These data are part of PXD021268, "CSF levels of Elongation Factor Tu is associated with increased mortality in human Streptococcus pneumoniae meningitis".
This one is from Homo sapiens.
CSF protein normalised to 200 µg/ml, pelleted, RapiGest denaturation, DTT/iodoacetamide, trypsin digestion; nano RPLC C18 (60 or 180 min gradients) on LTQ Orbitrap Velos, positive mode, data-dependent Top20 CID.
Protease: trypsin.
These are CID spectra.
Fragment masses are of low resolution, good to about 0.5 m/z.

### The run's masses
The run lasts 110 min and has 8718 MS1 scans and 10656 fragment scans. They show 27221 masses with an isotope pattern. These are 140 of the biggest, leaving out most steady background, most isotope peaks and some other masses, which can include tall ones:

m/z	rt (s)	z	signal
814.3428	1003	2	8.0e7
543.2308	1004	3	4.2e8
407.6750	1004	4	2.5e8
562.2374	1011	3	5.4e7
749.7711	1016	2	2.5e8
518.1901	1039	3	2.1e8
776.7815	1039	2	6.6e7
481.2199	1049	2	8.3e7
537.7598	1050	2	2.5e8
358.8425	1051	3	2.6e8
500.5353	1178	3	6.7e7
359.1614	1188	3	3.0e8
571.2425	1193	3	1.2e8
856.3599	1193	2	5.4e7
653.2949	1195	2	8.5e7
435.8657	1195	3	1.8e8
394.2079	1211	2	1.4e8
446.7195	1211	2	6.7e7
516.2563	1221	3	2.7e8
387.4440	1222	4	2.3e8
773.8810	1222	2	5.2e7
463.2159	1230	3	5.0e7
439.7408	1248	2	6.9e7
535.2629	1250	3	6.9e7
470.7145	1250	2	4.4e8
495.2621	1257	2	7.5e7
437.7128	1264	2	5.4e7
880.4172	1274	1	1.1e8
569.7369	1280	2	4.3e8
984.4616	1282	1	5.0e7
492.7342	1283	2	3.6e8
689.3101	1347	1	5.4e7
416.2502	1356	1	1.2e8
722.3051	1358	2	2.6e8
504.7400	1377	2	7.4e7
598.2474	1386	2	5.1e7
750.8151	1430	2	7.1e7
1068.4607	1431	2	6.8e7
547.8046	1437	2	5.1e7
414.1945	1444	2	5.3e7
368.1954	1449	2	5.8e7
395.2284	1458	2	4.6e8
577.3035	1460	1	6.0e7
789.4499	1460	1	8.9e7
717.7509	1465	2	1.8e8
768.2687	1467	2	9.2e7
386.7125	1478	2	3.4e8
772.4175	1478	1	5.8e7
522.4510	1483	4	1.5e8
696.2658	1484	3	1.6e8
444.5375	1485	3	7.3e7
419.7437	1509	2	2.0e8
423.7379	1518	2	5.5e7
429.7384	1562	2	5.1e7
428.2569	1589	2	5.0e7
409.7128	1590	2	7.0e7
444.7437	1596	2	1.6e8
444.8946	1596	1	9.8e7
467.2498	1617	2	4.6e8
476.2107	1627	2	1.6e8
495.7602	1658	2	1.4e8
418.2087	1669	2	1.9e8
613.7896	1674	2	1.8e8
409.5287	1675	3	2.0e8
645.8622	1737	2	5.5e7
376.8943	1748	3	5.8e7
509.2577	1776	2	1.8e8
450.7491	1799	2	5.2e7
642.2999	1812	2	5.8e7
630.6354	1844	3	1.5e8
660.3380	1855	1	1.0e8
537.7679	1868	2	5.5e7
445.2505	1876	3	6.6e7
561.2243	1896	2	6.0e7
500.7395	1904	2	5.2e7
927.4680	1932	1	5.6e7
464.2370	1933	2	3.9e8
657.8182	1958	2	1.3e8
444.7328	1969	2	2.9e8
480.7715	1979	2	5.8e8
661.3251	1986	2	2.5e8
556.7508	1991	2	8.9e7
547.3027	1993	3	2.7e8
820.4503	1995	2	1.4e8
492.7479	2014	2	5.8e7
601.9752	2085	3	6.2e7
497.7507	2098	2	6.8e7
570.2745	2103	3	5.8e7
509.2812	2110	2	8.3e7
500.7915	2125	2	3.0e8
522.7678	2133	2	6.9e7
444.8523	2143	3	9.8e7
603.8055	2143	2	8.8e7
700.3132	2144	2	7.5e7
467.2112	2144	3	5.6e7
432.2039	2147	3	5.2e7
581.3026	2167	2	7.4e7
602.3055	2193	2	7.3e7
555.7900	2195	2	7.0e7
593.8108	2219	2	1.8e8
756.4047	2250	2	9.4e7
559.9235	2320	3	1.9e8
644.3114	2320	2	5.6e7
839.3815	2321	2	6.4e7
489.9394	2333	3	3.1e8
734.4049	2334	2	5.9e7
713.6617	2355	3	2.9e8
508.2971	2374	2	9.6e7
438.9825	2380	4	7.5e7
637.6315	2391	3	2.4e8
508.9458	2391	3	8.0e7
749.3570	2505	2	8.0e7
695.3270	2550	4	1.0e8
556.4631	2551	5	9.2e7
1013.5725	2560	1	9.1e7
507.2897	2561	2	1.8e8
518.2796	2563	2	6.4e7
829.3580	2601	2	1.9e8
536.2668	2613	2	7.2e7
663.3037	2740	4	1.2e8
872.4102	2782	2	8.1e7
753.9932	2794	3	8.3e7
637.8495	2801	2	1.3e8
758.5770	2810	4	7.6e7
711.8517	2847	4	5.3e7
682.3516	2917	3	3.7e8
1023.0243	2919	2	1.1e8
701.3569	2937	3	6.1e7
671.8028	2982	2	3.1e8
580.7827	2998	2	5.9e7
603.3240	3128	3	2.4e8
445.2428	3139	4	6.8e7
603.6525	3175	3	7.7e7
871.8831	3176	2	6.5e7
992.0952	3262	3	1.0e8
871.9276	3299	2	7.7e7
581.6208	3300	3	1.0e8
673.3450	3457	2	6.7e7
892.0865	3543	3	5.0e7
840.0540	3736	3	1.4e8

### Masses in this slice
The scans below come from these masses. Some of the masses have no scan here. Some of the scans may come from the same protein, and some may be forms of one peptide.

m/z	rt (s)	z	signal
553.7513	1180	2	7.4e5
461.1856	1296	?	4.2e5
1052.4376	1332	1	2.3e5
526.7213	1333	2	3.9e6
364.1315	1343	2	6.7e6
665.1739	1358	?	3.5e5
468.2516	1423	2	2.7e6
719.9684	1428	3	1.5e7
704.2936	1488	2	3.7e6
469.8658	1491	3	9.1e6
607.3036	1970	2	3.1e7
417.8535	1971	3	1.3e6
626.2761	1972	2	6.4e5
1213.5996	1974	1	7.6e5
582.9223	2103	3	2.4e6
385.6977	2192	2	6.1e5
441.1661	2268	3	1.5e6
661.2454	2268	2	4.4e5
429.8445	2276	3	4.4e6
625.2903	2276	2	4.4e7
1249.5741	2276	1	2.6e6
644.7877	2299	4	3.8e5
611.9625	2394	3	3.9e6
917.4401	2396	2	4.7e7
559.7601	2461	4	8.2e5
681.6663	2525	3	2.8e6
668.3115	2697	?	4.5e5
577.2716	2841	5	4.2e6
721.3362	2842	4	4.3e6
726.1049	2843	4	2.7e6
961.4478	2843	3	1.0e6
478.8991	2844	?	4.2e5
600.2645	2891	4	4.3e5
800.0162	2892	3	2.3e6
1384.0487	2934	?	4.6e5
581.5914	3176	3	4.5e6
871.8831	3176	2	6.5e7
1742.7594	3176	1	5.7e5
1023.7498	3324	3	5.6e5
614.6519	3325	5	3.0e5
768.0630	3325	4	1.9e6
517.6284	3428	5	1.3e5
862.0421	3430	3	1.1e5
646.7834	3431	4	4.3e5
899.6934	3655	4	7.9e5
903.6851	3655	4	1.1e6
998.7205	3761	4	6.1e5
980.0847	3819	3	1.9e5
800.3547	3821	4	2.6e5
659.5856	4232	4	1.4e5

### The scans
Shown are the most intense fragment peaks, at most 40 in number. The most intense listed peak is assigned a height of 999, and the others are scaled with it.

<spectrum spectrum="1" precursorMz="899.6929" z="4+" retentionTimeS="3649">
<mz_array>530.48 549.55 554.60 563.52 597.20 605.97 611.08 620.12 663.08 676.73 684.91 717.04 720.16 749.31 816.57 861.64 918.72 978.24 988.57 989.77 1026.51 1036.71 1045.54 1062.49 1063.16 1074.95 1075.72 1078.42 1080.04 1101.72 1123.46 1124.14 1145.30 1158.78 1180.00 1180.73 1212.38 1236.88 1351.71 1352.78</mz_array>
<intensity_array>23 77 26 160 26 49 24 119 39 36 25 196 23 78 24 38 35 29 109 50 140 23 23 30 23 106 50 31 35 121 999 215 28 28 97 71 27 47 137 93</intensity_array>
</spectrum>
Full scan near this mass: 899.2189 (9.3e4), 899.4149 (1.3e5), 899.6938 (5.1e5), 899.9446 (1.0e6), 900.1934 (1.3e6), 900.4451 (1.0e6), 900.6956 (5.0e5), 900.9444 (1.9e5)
Best match: SGNTFRPEVHLLPPPSEELALNELVTLTC(+57.02)LAR and a sodium ion in place of a proton (+21.982 Da), position not fixed by the fragments 40% or other 60%
Source protein: Immunoglobulin alpha-2 heavy chain (P0DOX2) (or a close relative), if the peptide is right
Fragment matches:
  563.52 b10(2+)
  620.12 y5
  663.08 b6
  988.57 b9
  1026.51 y18(2+) or b28(3+)
  1074.95 y19(2+)
  1123.46 y20(2+)
  1180.00 y21(2+)
  1351.71 b12
  1352.78 b12 iso1

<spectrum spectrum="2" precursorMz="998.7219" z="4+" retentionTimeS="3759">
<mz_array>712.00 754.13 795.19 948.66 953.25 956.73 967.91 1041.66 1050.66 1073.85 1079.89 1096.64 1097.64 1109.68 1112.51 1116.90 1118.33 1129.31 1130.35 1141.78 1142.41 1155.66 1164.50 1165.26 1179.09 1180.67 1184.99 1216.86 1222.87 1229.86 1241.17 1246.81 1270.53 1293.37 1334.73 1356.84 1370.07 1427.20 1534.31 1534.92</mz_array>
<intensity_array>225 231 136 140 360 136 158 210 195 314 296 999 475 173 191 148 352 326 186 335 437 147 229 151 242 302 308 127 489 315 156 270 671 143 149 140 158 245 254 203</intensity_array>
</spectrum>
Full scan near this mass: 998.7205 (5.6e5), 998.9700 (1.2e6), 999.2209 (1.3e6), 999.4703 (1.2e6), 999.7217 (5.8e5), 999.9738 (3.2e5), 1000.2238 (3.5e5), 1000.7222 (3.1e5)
Best match: AIAANEADAVTLDAGLVYDAYLAPNNLKPVVAEFYGSK with a calcium ion in place of two protons (+37.947 Da); the site is not settled 40% or other 60%
Source protein: Serotransferrin (TF, P02787), if the peptide is right
Fragment matches:
  956.73 b19(2+)
  1073.85 b21(2+)
  1096.64 y10
  1097.64 y10 iso1
  1129.31 y32(3+)
  1184.99 y33(3+)
  1222.87 y34(3+)
  1229.86 y22(2+)
  1534.92 b16

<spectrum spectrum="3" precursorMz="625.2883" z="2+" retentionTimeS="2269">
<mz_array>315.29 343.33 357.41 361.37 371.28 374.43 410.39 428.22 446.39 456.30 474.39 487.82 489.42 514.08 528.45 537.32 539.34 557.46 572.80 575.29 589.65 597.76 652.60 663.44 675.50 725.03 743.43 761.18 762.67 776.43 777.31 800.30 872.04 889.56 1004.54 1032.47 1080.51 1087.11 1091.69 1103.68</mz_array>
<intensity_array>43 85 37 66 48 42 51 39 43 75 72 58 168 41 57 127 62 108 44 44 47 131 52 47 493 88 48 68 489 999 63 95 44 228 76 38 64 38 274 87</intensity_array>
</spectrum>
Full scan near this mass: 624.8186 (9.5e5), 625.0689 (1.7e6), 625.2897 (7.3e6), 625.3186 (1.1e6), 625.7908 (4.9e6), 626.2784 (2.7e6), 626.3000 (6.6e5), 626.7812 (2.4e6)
Best match: SASDLTWDNLK 99%
Source protein: Serotransferrin (TF, P02787)
Fragment matches:
  343.33 b4-18
  357.41 y3-17
  361.37 b4
  374.43 y3
  446.39 a5
  456.30 b5-18
  474.39 b5
  489.42 y4
  537.32 y9-18(2+)
  557.46 b6-18
  575.29 b6
  675.50 y5
  743.43 b7-18
  776.43 y6
  777.31 y6 iso1
  889.56 y7
  1091.69 y9
  1103.68 b10

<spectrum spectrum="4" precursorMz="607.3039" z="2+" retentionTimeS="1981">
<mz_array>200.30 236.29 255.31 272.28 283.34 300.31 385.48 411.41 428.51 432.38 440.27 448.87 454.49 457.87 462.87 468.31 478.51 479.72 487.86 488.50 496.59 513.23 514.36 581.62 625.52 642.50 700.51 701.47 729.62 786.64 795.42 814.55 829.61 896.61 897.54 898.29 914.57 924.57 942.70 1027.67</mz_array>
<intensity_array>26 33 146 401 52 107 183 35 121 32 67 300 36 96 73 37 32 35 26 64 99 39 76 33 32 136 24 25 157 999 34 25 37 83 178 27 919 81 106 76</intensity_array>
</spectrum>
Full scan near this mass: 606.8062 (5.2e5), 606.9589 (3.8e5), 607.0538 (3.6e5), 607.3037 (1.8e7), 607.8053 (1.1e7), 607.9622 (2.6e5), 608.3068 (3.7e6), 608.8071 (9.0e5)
Best match: WLQGSQELPR 99%
Source protein: Immunoglobulin alpha-2 heavy chain (P0DOX2) (or a close relative)
Fragment matches:
  255.31 y2-17
  272.28 y2 or a2
  300.31 b2
  385.48 y3
  411.41 b3-17
  428.51 b3
  448.87 y8-18(2+)
  457.87 y8(2+)
  468.31 b4-17
  496.59 y4-18
  625.52 y5-17
  642.50 y5
  700.51 b6
  729.62 y6
  786.64 y7
  829.61 b7
  896.61 y8-18
  897.54 y8-17
  914.57 y8
  924.57 b8-18
  942.70 b8
  1027.67 y9

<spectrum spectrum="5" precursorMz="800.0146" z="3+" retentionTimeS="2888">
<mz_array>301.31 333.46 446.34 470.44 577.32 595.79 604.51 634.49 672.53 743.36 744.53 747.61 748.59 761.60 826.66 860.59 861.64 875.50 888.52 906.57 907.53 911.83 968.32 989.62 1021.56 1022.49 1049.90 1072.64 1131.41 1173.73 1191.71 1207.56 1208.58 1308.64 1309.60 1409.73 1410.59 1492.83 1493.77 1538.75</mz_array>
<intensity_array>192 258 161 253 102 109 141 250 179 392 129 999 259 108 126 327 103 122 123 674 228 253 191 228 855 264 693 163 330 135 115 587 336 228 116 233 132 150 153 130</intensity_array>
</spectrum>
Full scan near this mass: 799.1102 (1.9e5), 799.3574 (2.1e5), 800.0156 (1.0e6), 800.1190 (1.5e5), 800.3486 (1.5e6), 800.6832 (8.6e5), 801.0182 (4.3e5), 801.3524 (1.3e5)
Best match: HYYIGIIETTWDYASDHGEK 99%
Source protein: Ceruloplasmin (CP, P00450)
Fragment matches:
  301.31 b2
  333.46 y3
  446.34 b3-18
  470.44 y4
  577.32 b4
  604.51 y10(2+)
  634.49 b5
  672.53 y6
  743.36 y7
  744.53 y7 iso1
  747.61 b6
  748.59 b6 iso1
  826.66 y14(2+)
  860.59 b7
  861.64 b7 iso1
  888.52 y8-18
  906.57 y8
  911.83 y16(2+)
  968.32 y17(2+)
  989.62 b8
  1021.56 y9
  1022.49 y9 iso1
  1049.90 y18(2+)
  1072.64 b9-18
  1131.41 y19(2+)
  1173.73 b10-18
  1191.71 b10
  1207.56 y10
  1208.58 y10 iso1
  1308.64 y11
  1309.60 y11 iso1
  1409.73 y12
  1410.59 y12 iso1
  1492.83 b12
  1493.77 b12 iso1
  1538.75 y13

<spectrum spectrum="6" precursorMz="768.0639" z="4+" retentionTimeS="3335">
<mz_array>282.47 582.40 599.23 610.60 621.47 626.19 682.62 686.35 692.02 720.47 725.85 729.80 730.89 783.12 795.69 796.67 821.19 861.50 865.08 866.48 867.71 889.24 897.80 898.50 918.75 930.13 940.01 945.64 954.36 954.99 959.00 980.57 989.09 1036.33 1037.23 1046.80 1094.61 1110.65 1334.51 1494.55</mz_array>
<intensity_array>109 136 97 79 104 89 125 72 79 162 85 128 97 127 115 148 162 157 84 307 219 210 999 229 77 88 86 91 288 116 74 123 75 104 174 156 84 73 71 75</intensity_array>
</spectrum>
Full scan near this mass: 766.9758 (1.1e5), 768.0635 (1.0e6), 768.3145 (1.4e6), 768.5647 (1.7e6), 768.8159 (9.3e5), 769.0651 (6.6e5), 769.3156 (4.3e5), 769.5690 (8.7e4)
Best match: TAGTSGC(+57.02)SKESLAYSESEWGPSLDDYDR picked at isotope +1 90%
Source protein: Serine/threonine-protein kinase PAK 5 (PAK5, Q9P286)
Fragment matches:
  626.19 b13(2+)
  720.47 y12(2+)
  796.67 y6
  866.48 y7-17
  945.64 y16(2+)
  980.57 y8
  1334.51 y11-18

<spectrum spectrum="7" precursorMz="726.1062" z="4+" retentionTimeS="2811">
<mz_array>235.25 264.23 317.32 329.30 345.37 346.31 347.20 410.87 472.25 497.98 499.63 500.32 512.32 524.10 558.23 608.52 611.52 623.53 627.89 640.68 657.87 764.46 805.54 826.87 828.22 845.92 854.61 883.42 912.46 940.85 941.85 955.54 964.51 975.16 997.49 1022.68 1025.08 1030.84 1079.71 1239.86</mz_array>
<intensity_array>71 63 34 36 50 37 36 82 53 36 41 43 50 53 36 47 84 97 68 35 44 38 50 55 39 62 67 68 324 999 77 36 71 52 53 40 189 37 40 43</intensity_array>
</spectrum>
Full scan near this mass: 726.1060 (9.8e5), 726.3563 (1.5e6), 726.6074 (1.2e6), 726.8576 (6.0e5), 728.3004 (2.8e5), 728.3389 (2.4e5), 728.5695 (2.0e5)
Best match: THTC(+57.02)PPC(+57.02)PAPELLGGPSVFLFPPK(+57.02)PK 25% or THTC(+57.02)PPC(+57.02)PAPE(+57.02)LLGGPSVFLFPPKPK 5% or other 70%
Too few site-determining ions to place the modification firmly.
Source protein: Immunoglobulin gamma-1 heavy chain (P0DOX5) (or a close relative), if the peptide is right
Fragment matches (top candidate):
  500.32 b4
  623.53 y5
  854.61 b7
  940.85 y17(2+)
  1022.68 b9
  1025.08 y19(2+)
  1030.84 y8

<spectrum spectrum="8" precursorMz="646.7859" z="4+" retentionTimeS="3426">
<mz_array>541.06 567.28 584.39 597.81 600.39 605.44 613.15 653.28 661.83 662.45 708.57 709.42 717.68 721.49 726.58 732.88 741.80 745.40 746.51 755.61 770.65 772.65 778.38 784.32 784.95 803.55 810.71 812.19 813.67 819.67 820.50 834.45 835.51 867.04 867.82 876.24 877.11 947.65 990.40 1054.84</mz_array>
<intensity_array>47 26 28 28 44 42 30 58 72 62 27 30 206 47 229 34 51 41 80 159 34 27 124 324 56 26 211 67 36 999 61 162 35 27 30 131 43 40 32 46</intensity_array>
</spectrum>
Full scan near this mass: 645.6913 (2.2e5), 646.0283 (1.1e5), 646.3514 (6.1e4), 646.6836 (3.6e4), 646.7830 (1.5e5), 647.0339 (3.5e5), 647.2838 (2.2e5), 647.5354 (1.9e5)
Best match: SM(+15.99)GGKEDLIWELLNQAQEHFGK with a calcium ion in place of two protons (+37.947 Da) (unlocalised) 90%
Source protein: Serotransferrin (TF, P02787)
Fragment matches:
  717.68 y12-18(2+)
  721.49 b7
  726.58 y12(2+)
  746.51 y18(3+)
  778.38 y20-18(3+)
  784.32 y20(3+)
  810.71 y13-18(2+)
  819.67 y13(2+)
  834.45 b8
  835.51 b8 iso1
  876.24 y14(2+)
  947.65 b9
  1054.84 y17(2+)

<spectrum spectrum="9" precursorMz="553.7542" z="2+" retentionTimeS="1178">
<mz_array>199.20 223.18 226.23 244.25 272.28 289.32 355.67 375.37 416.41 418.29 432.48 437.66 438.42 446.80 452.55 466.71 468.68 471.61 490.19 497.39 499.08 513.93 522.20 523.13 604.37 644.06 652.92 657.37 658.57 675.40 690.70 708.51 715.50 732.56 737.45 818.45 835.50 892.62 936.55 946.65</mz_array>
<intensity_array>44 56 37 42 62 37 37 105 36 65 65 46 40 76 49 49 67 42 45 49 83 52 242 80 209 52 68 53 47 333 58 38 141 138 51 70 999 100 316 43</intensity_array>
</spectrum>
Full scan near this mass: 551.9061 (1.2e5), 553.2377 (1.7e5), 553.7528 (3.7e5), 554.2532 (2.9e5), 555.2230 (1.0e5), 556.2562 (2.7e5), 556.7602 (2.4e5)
Best match: (+57.02)-ITC(+57.02)QGDSLR 85% or other 15%
Source protein: Immunoglobulin lambda variable 3-19 (IGLV3-19, P01714)
Fragment matches:
  244.25 a2
  272.28 b2
  375.37 y3
  418.29 y7(2+)
  657.37 y6-18
  675.40 y6
  715.50 b6-17
  732.56 b6
  818.45 y7-17
  835.50 y7
  936.55 y8

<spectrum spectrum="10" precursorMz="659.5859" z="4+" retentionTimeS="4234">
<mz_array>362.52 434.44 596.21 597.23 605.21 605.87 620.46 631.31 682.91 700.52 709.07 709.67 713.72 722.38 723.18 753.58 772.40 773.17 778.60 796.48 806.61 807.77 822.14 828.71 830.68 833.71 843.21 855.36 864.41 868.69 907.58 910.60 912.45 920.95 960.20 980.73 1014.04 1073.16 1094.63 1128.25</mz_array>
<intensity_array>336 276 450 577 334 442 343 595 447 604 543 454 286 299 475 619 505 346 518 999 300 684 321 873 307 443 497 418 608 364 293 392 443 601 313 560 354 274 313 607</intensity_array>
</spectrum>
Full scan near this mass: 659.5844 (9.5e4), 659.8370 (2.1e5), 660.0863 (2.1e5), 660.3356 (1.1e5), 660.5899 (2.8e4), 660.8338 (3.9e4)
Best match: LHLETDSLALVALGALDTALYAAGSK plus a sodium ion in place of a proton (+21.982 Da), site not determined 40% or other 60%
Source protein: Complement C4-B (C4B, P0C0L5) (or a close relative), if the peptide is right
Fragment matches:
  362.52 y4
  596.21 y6
  709.67 y7 or b6
  713.72 y15-18(2+)
  722.38 y15(2+)
  772.40 y16(2+)
  796.48 b7
  828.71 y17(2+)
  864.41 y18(2+)
  920.95 y19(2+)
  980.73 b9

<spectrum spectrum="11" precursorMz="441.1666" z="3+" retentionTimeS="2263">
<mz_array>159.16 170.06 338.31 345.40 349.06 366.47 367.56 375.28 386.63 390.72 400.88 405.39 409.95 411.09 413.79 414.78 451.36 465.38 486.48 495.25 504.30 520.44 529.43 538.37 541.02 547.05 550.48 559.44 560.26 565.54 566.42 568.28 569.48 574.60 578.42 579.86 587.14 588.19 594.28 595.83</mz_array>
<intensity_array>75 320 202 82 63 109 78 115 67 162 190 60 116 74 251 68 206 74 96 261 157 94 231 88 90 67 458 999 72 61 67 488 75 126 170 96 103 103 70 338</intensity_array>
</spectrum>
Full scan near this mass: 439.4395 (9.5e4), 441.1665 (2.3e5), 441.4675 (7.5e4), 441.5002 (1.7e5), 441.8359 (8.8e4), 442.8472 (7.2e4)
Best match: WQEEMELYR plus a calcium ion in place of two protons (+37.947 Da), site not determined 90%
Source protein: Apolipoprotein A-I (APOA1, P02647)
Fragment matches:
  170.06 y2(2+)
  338.31 y2
  451.36 y3
  504.30 y7(2+)
  559.44 y8-18(2+)
  568.28 y8(2+)
  574.60 b8(2+)

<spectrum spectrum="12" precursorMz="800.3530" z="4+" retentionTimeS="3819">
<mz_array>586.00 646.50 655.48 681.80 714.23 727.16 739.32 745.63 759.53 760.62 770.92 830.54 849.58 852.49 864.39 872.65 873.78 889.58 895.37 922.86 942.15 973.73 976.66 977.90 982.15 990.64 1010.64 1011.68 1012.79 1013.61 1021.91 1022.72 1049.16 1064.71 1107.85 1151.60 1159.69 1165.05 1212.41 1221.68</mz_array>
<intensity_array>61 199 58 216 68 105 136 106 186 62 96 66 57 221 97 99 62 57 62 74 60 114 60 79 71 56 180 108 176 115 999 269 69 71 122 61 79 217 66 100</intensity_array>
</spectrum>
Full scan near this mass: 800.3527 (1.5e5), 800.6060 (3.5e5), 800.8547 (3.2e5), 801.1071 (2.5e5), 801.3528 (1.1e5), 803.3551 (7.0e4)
Best match: DVDKEFYLFPTVFDENESLLLEDNIR, carrying a calcium ion in place of two protons (+37.947 Da) at an undetermined site 40% or other 60%
Source protein: Ceruloplasmin (CP, P00450), if the peptide is right
Fragment matches:
  646.50 y5
  759.53 y6
  760.62 y6 iso1
  872.65 y7
  873.78 y7 iso1
  922.86 y15(2+)
  1010.64 b8
  1011.68 b8 iso1
  1012.79 y17-18(2+)
  1021.91 y17(2+)
  1107.85 b18(2+)
  1151.60 y19(2+)

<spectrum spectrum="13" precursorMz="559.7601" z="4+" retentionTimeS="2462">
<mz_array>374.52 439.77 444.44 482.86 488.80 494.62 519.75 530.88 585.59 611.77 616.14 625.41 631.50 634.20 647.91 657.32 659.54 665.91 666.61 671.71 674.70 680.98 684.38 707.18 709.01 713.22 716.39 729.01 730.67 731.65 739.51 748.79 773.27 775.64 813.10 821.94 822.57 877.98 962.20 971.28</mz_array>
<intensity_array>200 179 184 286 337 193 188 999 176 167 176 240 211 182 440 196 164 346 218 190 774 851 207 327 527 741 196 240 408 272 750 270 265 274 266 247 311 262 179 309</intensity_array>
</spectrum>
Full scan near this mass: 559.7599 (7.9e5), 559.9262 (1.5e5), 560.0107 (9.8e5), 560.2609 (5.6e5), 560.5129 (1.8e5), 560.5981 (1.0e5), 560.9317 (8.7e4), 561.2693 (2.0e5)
Best match: VPVAVQGEDTVQSLTQGDGVAK with a calcium ion in place of two protons (+37.947 Da) (unlocalised) 40% or other 60%
Source protein: Complement C3 (C3, P01024), if the peptide is right
Fragment matches:
  374.52 y4
  631.50 b12(2+)
  665.91 b13-18(2+)
  674.70 y7
  729.01 y14(2+)
  773.27 b15-18(2+)
  775.64 y8
  821.94 y16(2+)
  971.28 y19(2+)

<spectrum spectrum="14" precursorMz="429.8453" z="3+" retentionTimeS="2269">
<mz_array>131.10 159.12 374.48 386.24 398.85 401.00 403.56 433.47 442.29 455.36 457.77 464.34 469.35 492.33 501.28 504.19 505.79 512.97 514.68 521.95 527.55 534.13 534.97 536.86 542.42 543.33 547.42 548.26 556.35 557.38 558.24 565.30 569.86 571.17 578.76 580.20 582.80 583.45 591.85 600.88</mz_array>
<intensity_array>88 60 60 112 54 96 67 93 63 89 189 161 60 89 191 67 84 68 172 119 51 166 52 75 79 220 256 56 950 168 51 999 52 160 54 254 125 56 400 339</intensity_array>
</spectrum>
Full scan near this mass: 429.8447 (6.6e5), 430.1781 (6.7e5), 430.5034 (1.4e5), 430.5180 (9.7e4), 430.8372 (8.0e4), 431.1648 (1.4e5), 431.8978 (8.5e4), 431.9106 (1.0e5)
Best match: unidentified

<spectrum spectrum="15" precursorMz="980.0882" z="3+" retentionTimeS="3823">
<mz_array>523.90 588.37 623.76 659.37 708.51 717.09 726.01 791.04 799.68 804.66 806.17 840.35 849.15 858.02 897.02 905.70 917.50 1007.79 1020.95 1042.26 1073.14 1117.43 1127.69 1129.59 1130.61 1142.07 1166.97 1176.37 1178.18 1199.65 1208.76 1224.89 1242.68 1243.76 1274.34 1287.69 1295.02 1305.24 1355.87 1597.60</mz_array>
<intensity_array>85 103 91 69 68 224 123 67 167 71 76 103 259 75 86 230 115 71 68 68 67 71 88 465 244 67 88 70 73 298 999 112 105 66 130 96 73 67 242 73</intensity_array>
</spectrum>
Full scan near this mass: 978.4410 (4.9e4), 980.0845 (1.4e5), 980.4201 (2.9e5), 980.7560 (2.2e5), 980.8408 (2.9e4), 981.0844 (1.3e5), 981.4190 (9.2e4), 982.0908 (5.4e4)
Best match: EVYMPSSIFQDDFVIPDISEPGTWK, carrying a calcium ion in place of two protons (+37.947 Da) at an undetermined site 40% or other 60%
Source protein: Complement C4-B (C4B, P0C0L5) (or a close relative), if the peptide is right
Fragment matches:
  588.37 y5
  717.09 b12-18(2+)
  726.01 b12(2+)
  799.68 b13(2+)
  849.15 b14(2+)
  905.70 b15(2+)
  917.50 y8
  1073.14 y18(2+)
  1129.59 y10
  1130.61 y10 iso1
  1166.97 b20-18(2+)
  1199.65 y21-18(2+)
  1208.76 y21(2+)
  1224.89 b21(2+)
  1242.68 y11
  1243.76 y11 iso1
  1274.34 y22(2+)
  1355.87 y23(2+)
  1597.60 b13

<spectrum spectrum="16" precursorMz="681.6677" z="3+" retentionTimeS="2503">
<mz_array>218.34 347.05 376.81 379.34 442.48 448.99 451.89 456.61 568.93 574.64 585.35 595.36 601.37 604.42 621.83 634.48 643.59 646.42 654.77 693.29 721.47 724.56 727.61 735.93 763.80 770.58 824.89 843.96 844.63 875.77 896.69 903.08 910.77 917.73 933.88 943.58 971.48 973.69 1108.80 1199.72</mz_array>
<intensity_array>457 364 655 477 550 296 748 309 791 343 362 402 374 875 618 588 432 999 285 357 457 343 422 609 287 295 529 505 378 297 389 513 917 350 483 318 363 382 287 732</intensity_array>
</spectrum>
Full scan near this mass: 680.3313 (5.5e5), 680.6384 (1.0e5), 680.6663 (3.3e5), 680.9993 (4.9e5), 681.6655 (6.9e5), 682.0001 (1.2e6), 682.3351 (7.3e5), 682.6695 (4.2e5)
Best match: unassigned

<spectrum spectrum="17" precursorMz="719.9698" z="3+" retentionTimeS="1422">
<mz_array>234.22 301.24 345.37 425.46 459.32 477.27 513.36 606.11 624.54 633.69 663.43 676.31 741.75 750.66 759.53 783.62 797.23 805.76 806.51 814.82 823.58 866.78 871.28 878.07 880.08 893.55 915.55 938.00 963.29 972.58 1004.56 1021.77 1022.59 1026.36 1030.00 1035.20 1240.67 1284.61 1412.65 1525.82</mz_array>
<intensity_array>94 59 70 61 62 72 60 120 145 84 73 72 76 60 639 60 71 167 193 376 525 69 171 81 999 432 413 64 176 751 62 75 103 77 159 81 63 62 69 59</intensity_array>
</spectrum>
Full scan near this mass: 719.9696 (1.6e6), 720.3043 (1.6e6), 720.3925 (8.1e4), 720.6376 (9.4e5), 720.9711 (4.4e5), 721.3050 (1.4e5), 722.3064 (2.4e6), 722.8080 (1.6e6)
Best match: unidentified

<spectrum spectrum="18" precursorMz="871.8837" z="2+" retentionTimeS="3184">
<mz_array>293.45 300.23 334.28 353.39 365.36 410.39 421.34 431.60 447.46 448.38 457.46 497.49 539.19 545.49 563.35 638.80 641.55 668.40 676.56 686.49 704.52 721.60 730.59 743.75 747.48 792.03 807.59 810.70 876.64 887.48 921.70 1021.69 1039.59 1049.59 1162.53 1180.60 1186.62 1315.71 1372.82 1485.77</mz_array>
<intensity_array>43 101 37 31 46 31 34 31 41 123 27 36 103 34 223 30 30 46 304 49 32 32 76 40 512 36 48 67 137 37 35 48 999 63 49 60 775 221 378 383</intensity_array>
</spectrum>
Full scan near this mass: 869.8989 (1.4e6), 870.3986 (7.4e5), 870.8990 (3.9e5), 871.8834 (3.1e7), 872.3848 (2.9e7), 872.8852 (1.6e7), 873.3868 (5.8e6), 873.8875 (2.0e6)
Best match: EQLGEFYEALDC(+57.02)LR 99%
Source protein: Alpha-1-acid glycoprotein 1 (ORM1, P02763)
Fragment matches:
  353.39 b3-18
  410.39 b4-18
  448.38 y3
  539.19 b5-18
  545.49 y4-18
  563.35 y4
  676.56 y5
  686.49 b6-18
  704.52 b6
  730.59 y6-17
  747.48 y6
  807.59 y13(2+)
  876.64 y7
  1021.69 y8-18
  1039.59 y8
  1049.59 b9-18
  1162.53 b10-18
  1180.60 b10
  1186.62 y9
  1315.71 y10
  1372.82 y11
  1485.77 y12

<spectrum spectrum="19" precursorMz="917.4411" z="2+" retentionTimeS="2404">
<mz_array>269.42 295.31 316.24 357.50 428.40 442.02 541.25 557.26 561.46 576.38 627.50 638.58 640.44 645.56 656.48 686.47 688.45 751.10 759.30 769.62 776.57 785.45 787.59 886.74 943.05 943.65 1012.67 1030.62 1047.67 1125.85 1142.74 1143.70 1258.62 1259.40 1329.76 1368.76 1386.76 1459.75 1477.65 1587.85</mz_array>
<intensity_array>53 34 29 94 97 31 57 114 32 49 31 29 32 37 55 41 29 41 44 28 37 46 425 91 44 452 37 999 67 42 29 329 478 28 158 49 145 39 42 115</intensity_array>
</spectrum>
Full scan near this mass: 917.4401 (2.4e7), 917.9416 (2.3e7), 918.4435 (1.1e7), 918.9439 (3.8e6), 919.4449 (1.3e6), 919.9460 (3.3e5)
Best match: VFSNGADLSGVTEEAPLK 99%
Source protein: Alpha-1-antitrypsin (SERPINA1, P01009)
Fragment matches:
  316.24 b3-18
  357.50 y3
  428.40 y4
  557.26 y5
  576.38 b6
  656.48 y13-18(2+)
  686.47 y6
  751.10 y15(2+)
  769.62 y7-18
  776.57 a8
  785.45 y16-18(2+)
  787.59 y7
  886.74 y8
  943.65 y9
  1012.67 y10-18
  1030.62 y10
  1047.67 b11
  1125.85 y11-18
  1143.70 y11
  1258.62 y12
  1329.76 y13
  1368.76 y14-18
  1386.76 y14
  1459.75 b15-18
  1477.65 b15
  1587.85 y16

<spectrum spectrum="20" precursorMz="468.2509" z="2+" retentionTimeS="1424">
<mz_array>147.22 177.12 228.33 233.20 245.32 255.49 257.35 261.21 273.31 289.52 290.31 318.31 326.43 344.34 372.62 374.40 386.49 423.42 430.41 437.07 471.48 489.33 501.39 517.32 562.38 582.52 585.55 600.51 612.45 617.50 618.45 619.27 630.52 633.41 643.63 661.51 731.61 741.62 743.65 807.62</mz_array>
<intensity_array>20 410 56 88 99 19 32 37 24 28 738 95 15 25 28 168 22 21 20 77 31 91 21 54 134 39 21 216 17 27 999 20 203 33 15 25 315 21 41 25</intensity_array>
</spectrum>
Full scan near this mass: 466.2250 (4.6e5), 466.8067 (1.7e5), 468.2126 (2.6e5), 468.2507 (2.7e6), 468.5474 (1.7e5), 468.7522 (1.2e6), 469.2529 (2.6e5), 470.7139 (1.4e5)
Best match: none found

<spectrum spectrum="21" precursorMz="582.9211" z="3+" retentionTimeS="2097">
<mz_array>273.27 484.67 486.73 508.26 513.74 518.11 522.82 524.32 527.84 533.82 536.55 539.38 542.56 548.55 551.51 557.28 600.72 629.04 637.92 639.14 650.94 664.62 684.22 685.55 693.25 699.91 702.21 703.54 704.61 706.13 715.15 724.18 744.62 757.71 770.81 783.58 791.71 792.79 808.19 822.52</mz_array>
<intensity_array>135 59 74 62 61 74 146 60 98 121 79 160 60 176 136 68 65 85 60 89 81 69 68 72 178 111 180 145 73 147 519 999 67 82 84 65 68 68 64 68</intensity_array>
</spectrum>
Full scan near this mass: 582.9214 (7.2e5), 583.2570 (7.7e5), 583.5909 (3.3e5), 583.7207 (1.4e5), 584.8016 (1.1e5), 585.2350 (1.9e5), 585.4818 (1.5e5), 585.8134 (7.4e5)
Best match: no confident match

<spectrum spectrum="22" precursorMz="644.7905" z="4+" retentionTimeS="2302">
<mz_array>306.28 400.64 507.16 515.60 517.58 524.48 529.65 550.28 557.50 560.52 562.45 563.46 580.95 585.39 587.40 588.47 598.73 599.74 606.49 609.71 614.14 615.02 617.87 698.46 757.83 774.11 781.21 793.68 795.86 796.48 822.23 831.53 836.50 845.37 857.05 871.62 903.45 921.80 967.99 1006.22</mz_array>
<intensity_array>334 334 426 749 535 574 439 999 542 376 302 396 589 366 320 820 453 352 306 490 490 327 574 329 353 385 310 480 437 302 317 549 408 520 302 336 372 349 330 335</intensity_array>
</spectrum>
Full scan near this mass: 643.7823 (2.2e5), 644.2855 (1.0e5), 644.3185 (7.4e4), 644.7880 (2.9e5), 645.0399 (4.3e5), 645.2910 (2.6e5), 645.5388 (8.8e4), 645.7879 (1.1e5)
Best match: (+26.02)-DSC(+57.02)KGDSGGPLVC(+57.02)GGVLEGVVTSGSR 25% or other 75%
Source protein: Complement factor D (CFD, P00746), if the peptide is right
Fragment matches:
  507.16 y5
  606.49 y6
  609.71 y13(2+)
  795.86 y16(2+)

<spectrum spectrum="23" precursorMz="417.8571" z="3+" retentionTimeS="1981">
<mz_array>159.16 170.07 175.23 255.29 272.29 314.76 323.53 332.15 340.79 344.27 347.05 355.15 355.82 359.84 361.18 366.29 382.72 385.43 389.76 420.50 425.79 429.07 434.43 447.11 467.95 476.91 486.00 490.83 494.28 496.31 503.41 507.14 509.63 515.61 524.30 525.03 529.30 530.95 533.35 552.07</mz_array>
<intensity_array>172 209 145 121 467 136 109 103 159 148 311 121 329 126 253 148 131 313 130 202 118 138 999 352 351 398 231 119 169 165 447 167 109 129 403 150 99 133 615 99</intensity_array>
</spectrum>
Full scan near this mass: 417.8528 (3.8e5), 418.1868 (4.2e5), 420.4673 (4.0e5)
Best match: WLQGSQELPR plus a potassium ion in place of a proton (+37.956 Da), site not determined 90%
Source protein: Immunoglobulin alpha-2 heavy chain (P0DOX2) (or a close relative)
Fragment matches:
  159.16 immonium W
  175.23 y1
  272.29 y2
  340.79 y5(2+)
  385.43 y3
  434.43 b7(2+)
  476.91 y8(2+)
  490.83 b8(2+)
  533.35 y9(2+)

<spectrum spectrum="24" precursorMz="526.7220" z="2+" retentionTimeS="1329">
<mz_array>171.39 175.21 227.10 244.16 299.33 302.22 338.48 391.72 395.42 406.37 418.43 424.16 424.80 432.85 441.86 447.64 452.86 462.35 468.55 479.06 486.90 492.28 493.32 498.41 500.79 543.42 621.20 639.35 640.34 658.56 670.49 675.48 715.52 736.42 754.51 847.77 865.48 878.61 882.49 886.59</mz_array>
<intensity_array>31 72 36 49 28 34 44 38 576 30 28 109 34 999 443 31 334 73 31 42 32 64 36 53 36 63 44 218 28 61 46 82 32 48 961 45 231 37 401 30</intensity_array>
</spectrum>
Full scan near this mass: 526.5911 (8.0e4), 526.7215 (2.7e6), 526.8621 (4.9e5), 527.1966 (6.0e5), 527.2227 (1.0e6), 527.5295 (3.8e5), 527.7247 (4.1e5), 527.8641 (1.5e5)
Best match: GLQDEDGYR 99%
Source protein: Complement C4-B (C4B, P0C0L5) (or a close relative)
Fragment matches:
  171.39 b2
  175.21 y1
  299.33 b3
  338.48 y2
  395.42 y3
  432.85 y7-18(2+)
  441.86 y7(2+)
  492.28 y4-18
  498.41 y8(2+)
  543.42 b5
  639.35 y5
  658.56 b6
  715.52 b7
  736.42 y6-18
  754.51 y6
  865.48 y7-17
  878.61 b8
  882.49 y7

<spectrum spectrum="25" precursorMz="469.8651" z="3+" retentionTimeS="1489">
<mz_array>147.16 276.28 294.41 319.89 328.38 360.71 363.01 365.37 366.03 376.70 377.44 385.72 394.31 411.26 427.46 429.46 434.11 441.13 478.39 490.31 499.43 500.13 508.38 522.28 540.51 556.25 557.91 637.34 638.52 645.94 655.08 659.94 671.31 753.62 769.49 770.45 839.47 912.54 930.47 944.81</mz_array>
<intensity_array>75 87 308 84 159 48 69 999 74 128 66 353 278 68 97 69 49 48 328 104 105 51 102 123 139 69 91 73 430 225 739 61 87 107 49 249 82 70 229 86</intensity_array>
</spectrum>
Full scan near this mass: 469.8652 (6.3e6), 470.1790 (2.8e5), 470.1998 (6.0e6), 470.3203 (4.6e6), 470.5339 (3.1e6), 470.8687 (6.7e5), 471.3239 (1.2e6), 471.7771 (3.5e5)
Best match: VSHSEDDC(+57.02)LAFK 99%
Source protein: Complement C3 (C3, P01024)
Fragment matches:
  147.16 y1
  276.28 y2-18
  294.41 y2
  328.38 b6(2+)
  365.37 y3
  385.72 b7(2+)
  411.26 b4
  478.39 y4
  490.31 y8-18(2+)
  499.43 y8(2+)
  522.28 b9(2+) or b5-18
  540.51 b5
  557.91 b10(2+)
  637.34 b6-18
  638.52 y5
  645.94 y11-18(2+)
  655.08 y11(2+)
  753.62 y6
  770.45 b7
  912.54 b8-18
  930.47 b8

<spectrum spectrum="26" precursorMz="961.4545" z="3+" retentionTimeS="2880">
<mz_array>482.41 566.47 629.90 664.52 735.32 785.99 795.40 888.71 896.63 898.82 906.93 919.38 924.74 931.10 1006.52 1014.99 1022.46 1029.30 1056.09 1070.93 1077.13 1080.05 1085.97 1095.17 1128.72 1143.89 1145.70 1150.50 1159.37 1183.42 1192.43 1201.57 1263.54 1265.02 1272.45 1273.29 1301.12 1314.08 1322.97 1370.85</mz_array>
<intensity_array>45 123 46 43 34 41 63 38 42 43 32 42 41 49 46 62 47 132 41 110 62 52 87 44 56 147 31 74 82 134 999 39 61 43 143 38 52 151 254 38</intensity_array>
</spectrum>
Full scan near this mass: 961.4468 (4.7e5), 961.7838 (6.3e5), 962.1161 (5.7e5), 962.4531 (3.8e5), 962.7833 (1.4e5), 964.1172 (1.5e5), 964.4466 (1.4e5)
Best match: THTC(+57.02)PPC(+57.02)PAPELLGGPSVFLFPPKPK with a potassium ion in place of a proton (+37.956 Da) (unlocalised) 90%
Source protein: Immunoglobulin gamma-1 heavy chain (P0DOX5) (or a close relative)
Fragment matches:
  566.47 y5
  931.10 y17(2+)
  1022.46 b9
  1029.30 b19(2+)
  1085.97 b20(2+) or y20-18(2+)
  1095.17 y20(2+)
  1143.89 y21(2+)
  1159.37 b21(2+)
  1183.42 y22-18(2+)
  1192.43 y22(2+)
  1272.45 y23(2+)
  1322.97 y24(2+)
  1370.85 y13

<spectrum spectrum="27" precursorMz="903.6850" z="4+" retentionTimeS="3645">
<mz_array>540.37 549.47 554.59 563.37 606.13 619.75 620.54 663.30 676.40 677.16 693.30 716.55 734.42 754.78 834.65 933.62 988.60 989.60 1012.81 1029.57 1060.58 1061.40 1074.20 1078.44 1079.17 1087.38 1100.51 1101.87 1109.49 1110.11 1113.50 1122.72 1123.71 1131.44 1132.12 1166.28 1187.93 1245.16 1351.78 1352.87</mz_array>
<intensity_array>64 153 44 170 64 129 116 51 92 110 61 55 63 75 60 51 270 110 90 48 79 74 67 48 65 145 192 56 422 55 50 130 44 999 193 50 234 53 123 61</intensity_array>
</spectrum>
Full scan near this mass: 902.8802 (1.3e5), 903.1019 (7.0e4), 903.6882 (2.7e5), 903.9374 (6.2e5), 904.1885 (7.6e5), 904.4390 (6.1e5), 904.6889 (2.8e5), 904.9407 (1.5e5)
Best match: SGNTFRPEVHLLPPPSEELALNELVTLTC(+57.02)LAR and a calcium ion in place of two protons (+37.947 Da), position not fixed by the fragments 40% or other 60%
Source protein: Immunoglobulin alpha-2 heavy chain (P0DOX2) (or a close relative), if the peptide is right
Fragment matches:
  563.37 b10(2+)
  663.30 b6
  676.40 b12(2+)
  834.65 y7
  933.62 y8
  988.60 b9
  989.60 b9 iso1
  1029.57 y9-17
  1131.44 y20(2+)
  1187.93 y21(2+)
  1351.78 b12
  1352.87 b12 iso1

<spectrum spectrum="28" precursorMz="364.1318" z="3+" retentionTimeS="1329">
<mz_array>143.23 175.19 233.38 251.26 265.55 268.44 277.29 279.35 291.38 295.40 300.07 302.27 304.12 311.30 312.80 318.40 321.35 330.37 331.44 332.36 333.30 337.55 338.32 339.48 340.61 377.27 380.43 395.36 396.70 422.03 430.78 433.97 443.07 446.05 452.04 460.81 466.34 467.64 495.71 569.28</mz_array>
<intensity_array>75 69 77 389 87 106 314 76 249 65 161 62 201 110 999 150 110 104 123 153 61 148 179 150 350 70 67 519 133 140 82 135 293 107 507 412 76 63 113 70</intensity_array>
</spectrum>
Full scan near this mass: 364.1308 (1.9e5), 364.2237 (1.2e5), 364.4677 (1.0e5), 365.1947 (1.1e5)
Compared with scan 24, the neutral mass is about 37.94 Da heavier. Recurring here: that scan's y1, y2 and y3. Shifted by that mass, divided by the ion's charge: scan 24's y7(2+) to 460.81.
Best match: GLQDEDGYR with a calcium ion in place of two protons (+37.947 Da); the site is not settled 90%
Source protein: Complement C4-B (C4B, P0C0L5) (or a close relative)
Fragment matches:
  143.23 a2
  175.19 y1
  291.38 b5(2+)
  321.35 y2-17
  338.32 y2
  395.36 y3
  396.70 y6(2+)
  460.81 y7(2+)

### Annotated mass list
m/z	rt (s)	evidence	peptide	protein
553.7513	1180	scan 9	(+57.02)-ITC(+57.02)QGDSLR	IGLV3-19
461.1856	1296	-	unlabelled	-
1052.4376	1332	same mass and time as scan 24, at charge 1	GLQDEDGYR	C4B (or a close relative)
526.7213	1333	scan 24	GLQDEDGYR	C4B (or a close relative)
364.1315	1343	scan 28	GLQDEDGYR + a calcium ion in place of two protons (+37.947 Da) (site open)	C4B (or a close relative)
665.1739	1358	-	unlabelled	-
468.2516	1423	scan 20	unlabelled	-
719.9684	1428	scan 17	unlabelled	-
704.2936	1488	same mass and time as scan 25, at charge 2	VSHSEDDC(+57.02)LAFK	C3
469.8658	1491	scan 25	VSHSEDDC(+57.02)LAFK	C3
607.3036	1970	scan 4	WLQGSQELPR	Immunoglobulin alpha-2 heavy chain (P0DOX2) (or a close relative)
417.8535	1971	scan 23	WLQGSQELPR plus a potassium ion in place of a proton (+37.956 Da), site not determined	Immunoglobulin alpha-2 heavy chain (P0DOX2) (or a close relative)
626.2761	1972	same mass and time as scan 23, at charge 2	WLQGSQELPR plus a potassium ion in place of a proton (+37.956 Da), site not determined	Immunoglobulin alpha-2 heavy chain (P0DOX2) (or a close relative)
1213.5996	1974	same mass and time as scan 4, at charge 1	WLQGSQELPR	Immunoglobulin alpha-2 heavy chain (P0DOX2) (or a close relative)
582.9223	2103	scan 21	unlabelled	-
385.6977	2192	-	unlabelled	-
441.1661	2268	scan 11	WQEEMELYR + a calcium ion in place of two protons (+37.947 Da) (site open)	APOA1
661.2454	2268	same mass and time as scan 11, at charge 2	WQEEMELYR + a calcium ion in place of two protons (+37.947 Da) (site open)	APOA1
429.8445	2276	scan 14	unlabelled	-
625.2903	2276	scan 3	SASDLTWDNLK	TF
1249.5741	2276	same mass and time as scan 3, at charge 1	SASDLTWDNLK	TF
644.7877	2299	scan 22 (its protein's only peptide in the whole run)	(+26.02)-DSC(+57.02)KGDSGGPLVC(+57.02)GGVLEGVVTSGSR (only a guess)	CFD, if the peptide is right (rests on one peptide)
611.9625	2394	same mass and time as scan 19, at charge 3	VFSNGADLSGVTEEAPLK	SERPINA1
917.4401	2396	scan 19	VFSNGADLSGVTEEAPLK	SERPINA1
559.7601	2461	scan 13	VPVAVQGEDTVQSLTQGDGVAK and a calcium ion in place of two protons (+37.947 Da), position not fixed by the fragments (only a guess)	C3, if the peptide is right
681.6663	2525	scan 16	unlabelled	-
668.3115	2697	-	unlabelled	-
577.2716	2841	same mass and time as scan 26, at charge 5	THTC(+57.02)PPC(+57.02)PAPELLGGPSVFLFPPKPK with a potassium ion in place of a proton (+37.956 Da); the site is not settled	Immunoglobulin gamma-1 heavy chain (P0DOX5) (or a close relative)
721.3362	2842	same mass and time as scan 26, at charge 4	THTC(+57.02)PPC(+57.02)PAPELLGGPSVFLFPPKPK with a potassium ion in place of a proton (+37.956 Da); the site is not settled	Immunoglobulin gamma-1 heavy chain (P0DOX5) (or a close relative)
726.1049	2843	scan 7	THTC(+57.02)PPC(+57.02)PAPELLGGPSVFLFPPK(+57.02)PK (only a guess)	Immunoglobulin gamma-1 heavy chain (P0DOX5) (or a close relative), if the peptide is right
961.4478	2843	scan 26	THTC(+57.02)PPC(+57.02)PAPELLGGPSVFLFPPKPK with a potassium ion in place of a proton (+37.956 Da) (unlocalised)	Immunoglobulin gamma-1 heavy chain (P0DOX5) (or a close relative)
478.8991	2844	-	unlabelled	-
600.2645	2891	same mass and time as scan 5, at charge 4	HYYIGIIETTWDYASDHGEK	CP
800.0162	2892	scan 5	HYYIGIIETTWDYASDHGEK	CP
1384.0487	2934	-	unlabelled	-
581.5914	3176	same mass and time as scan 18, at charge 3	EQLGEFYEALDC(+57.02)LR	ORM1
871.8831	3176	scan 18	EQLGEFYEALDC(+57.02)LR	ORM1
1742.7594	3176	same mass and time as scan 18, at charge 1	EQLGEFYEALDC(+57.02)LR	ORM1
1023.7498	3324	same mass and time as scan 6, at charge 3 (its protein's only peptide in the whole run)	TAGTSGC(+57.02)SKESLAYSESEWGPSLDDYDR picked at isotope +1	PAK5 (rests on one peptide)
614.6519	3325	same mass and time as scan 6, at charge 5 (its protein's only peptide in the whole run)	TAGTSGC(+57.02)SKESLAYSESEWGPSLDDYDR picked at isotope +1	PAK5 (rests on one peptide)
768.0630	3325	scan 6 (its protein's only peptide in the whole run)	TAGTSGC(+57.02)SKESLAYSESEWGPSLDDYDR picked at isotope +1	PAK5 (rests on one peptide)
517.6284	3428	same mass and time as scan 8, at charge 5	SM(+15.99)GGKEDLIWELLNQAQEHFGK and a calcium ion in place of two protons (+37.947 Da), position not fixed by the fragments	TF
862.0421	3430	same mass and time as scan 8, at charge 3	SM(+15.99)GGKEDLIWELLNQAQEHFGK with a calcium ion in place of two protons (+37.947 Da) (unlocalised)	TF
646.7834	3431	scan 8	SM(+15.99)GGKEDLIWELLNQAQEHFGK + a calcium ion in place of two protons (+37.947 Da) (site open)	TF
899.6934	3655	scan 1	SGNTFRPEVHLLPPPSEELALNELVTLTC(+57.02)LAR and a sodium ion in place of a proton (+21.982 Da), position not fixed by the fragments (only a guess)	Immunoglobulin alpha-2 heavy chain (P0DOX2) (or a close relative), if the peptide is right
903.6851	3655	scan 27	SGNTFRPEVHLLPPPSEELALNELVTLTC(+57.02)LAR + a calcium ion in place of two protons (+37.947 Da) (site open) (only a guess)	Immunoglobulin alpha-2 heavy chain (P0DOX2) (or a close relative), if the peptide is right
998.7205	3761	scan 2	AIAANEADAVTLDAGLVYDAYLAPNNLKPVVAEFYGSK, carrying a calcium ion in place of two protons (+37.947 Da) at an undetermined site (only a guess)	TF, if the peptide is right
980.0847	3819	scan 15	EVYMPSSIFQDDFVIPDISEPGTWK, carrying a calcium ion in place of two protons (+37.947 Da) at an undetermined site (only a guess)	C4B (or a close relative), if the peptide is right
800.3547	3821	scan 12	DVDKEFYLFPTVFDENESLLLEDNIR and a calcium ion in place of two protons (+37.947 Da), position not fixed by the fragments (only a guess)	CP, if the peptide is right
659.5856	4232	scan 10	LHLETDSLALVALGALDTALYAAGSK with a sodium ion in place of a proton (+21.982 Da); the site is not settled (only a guess)	C4B (or a close relative), if the peptide is right

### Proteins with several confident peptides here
- Scans 3 and 8: 2 peptides of Serotransferrin (TF, P02787). These scans cover residues 274-295 and 454-464 of its 698 residues. Scan 2 may belong here too.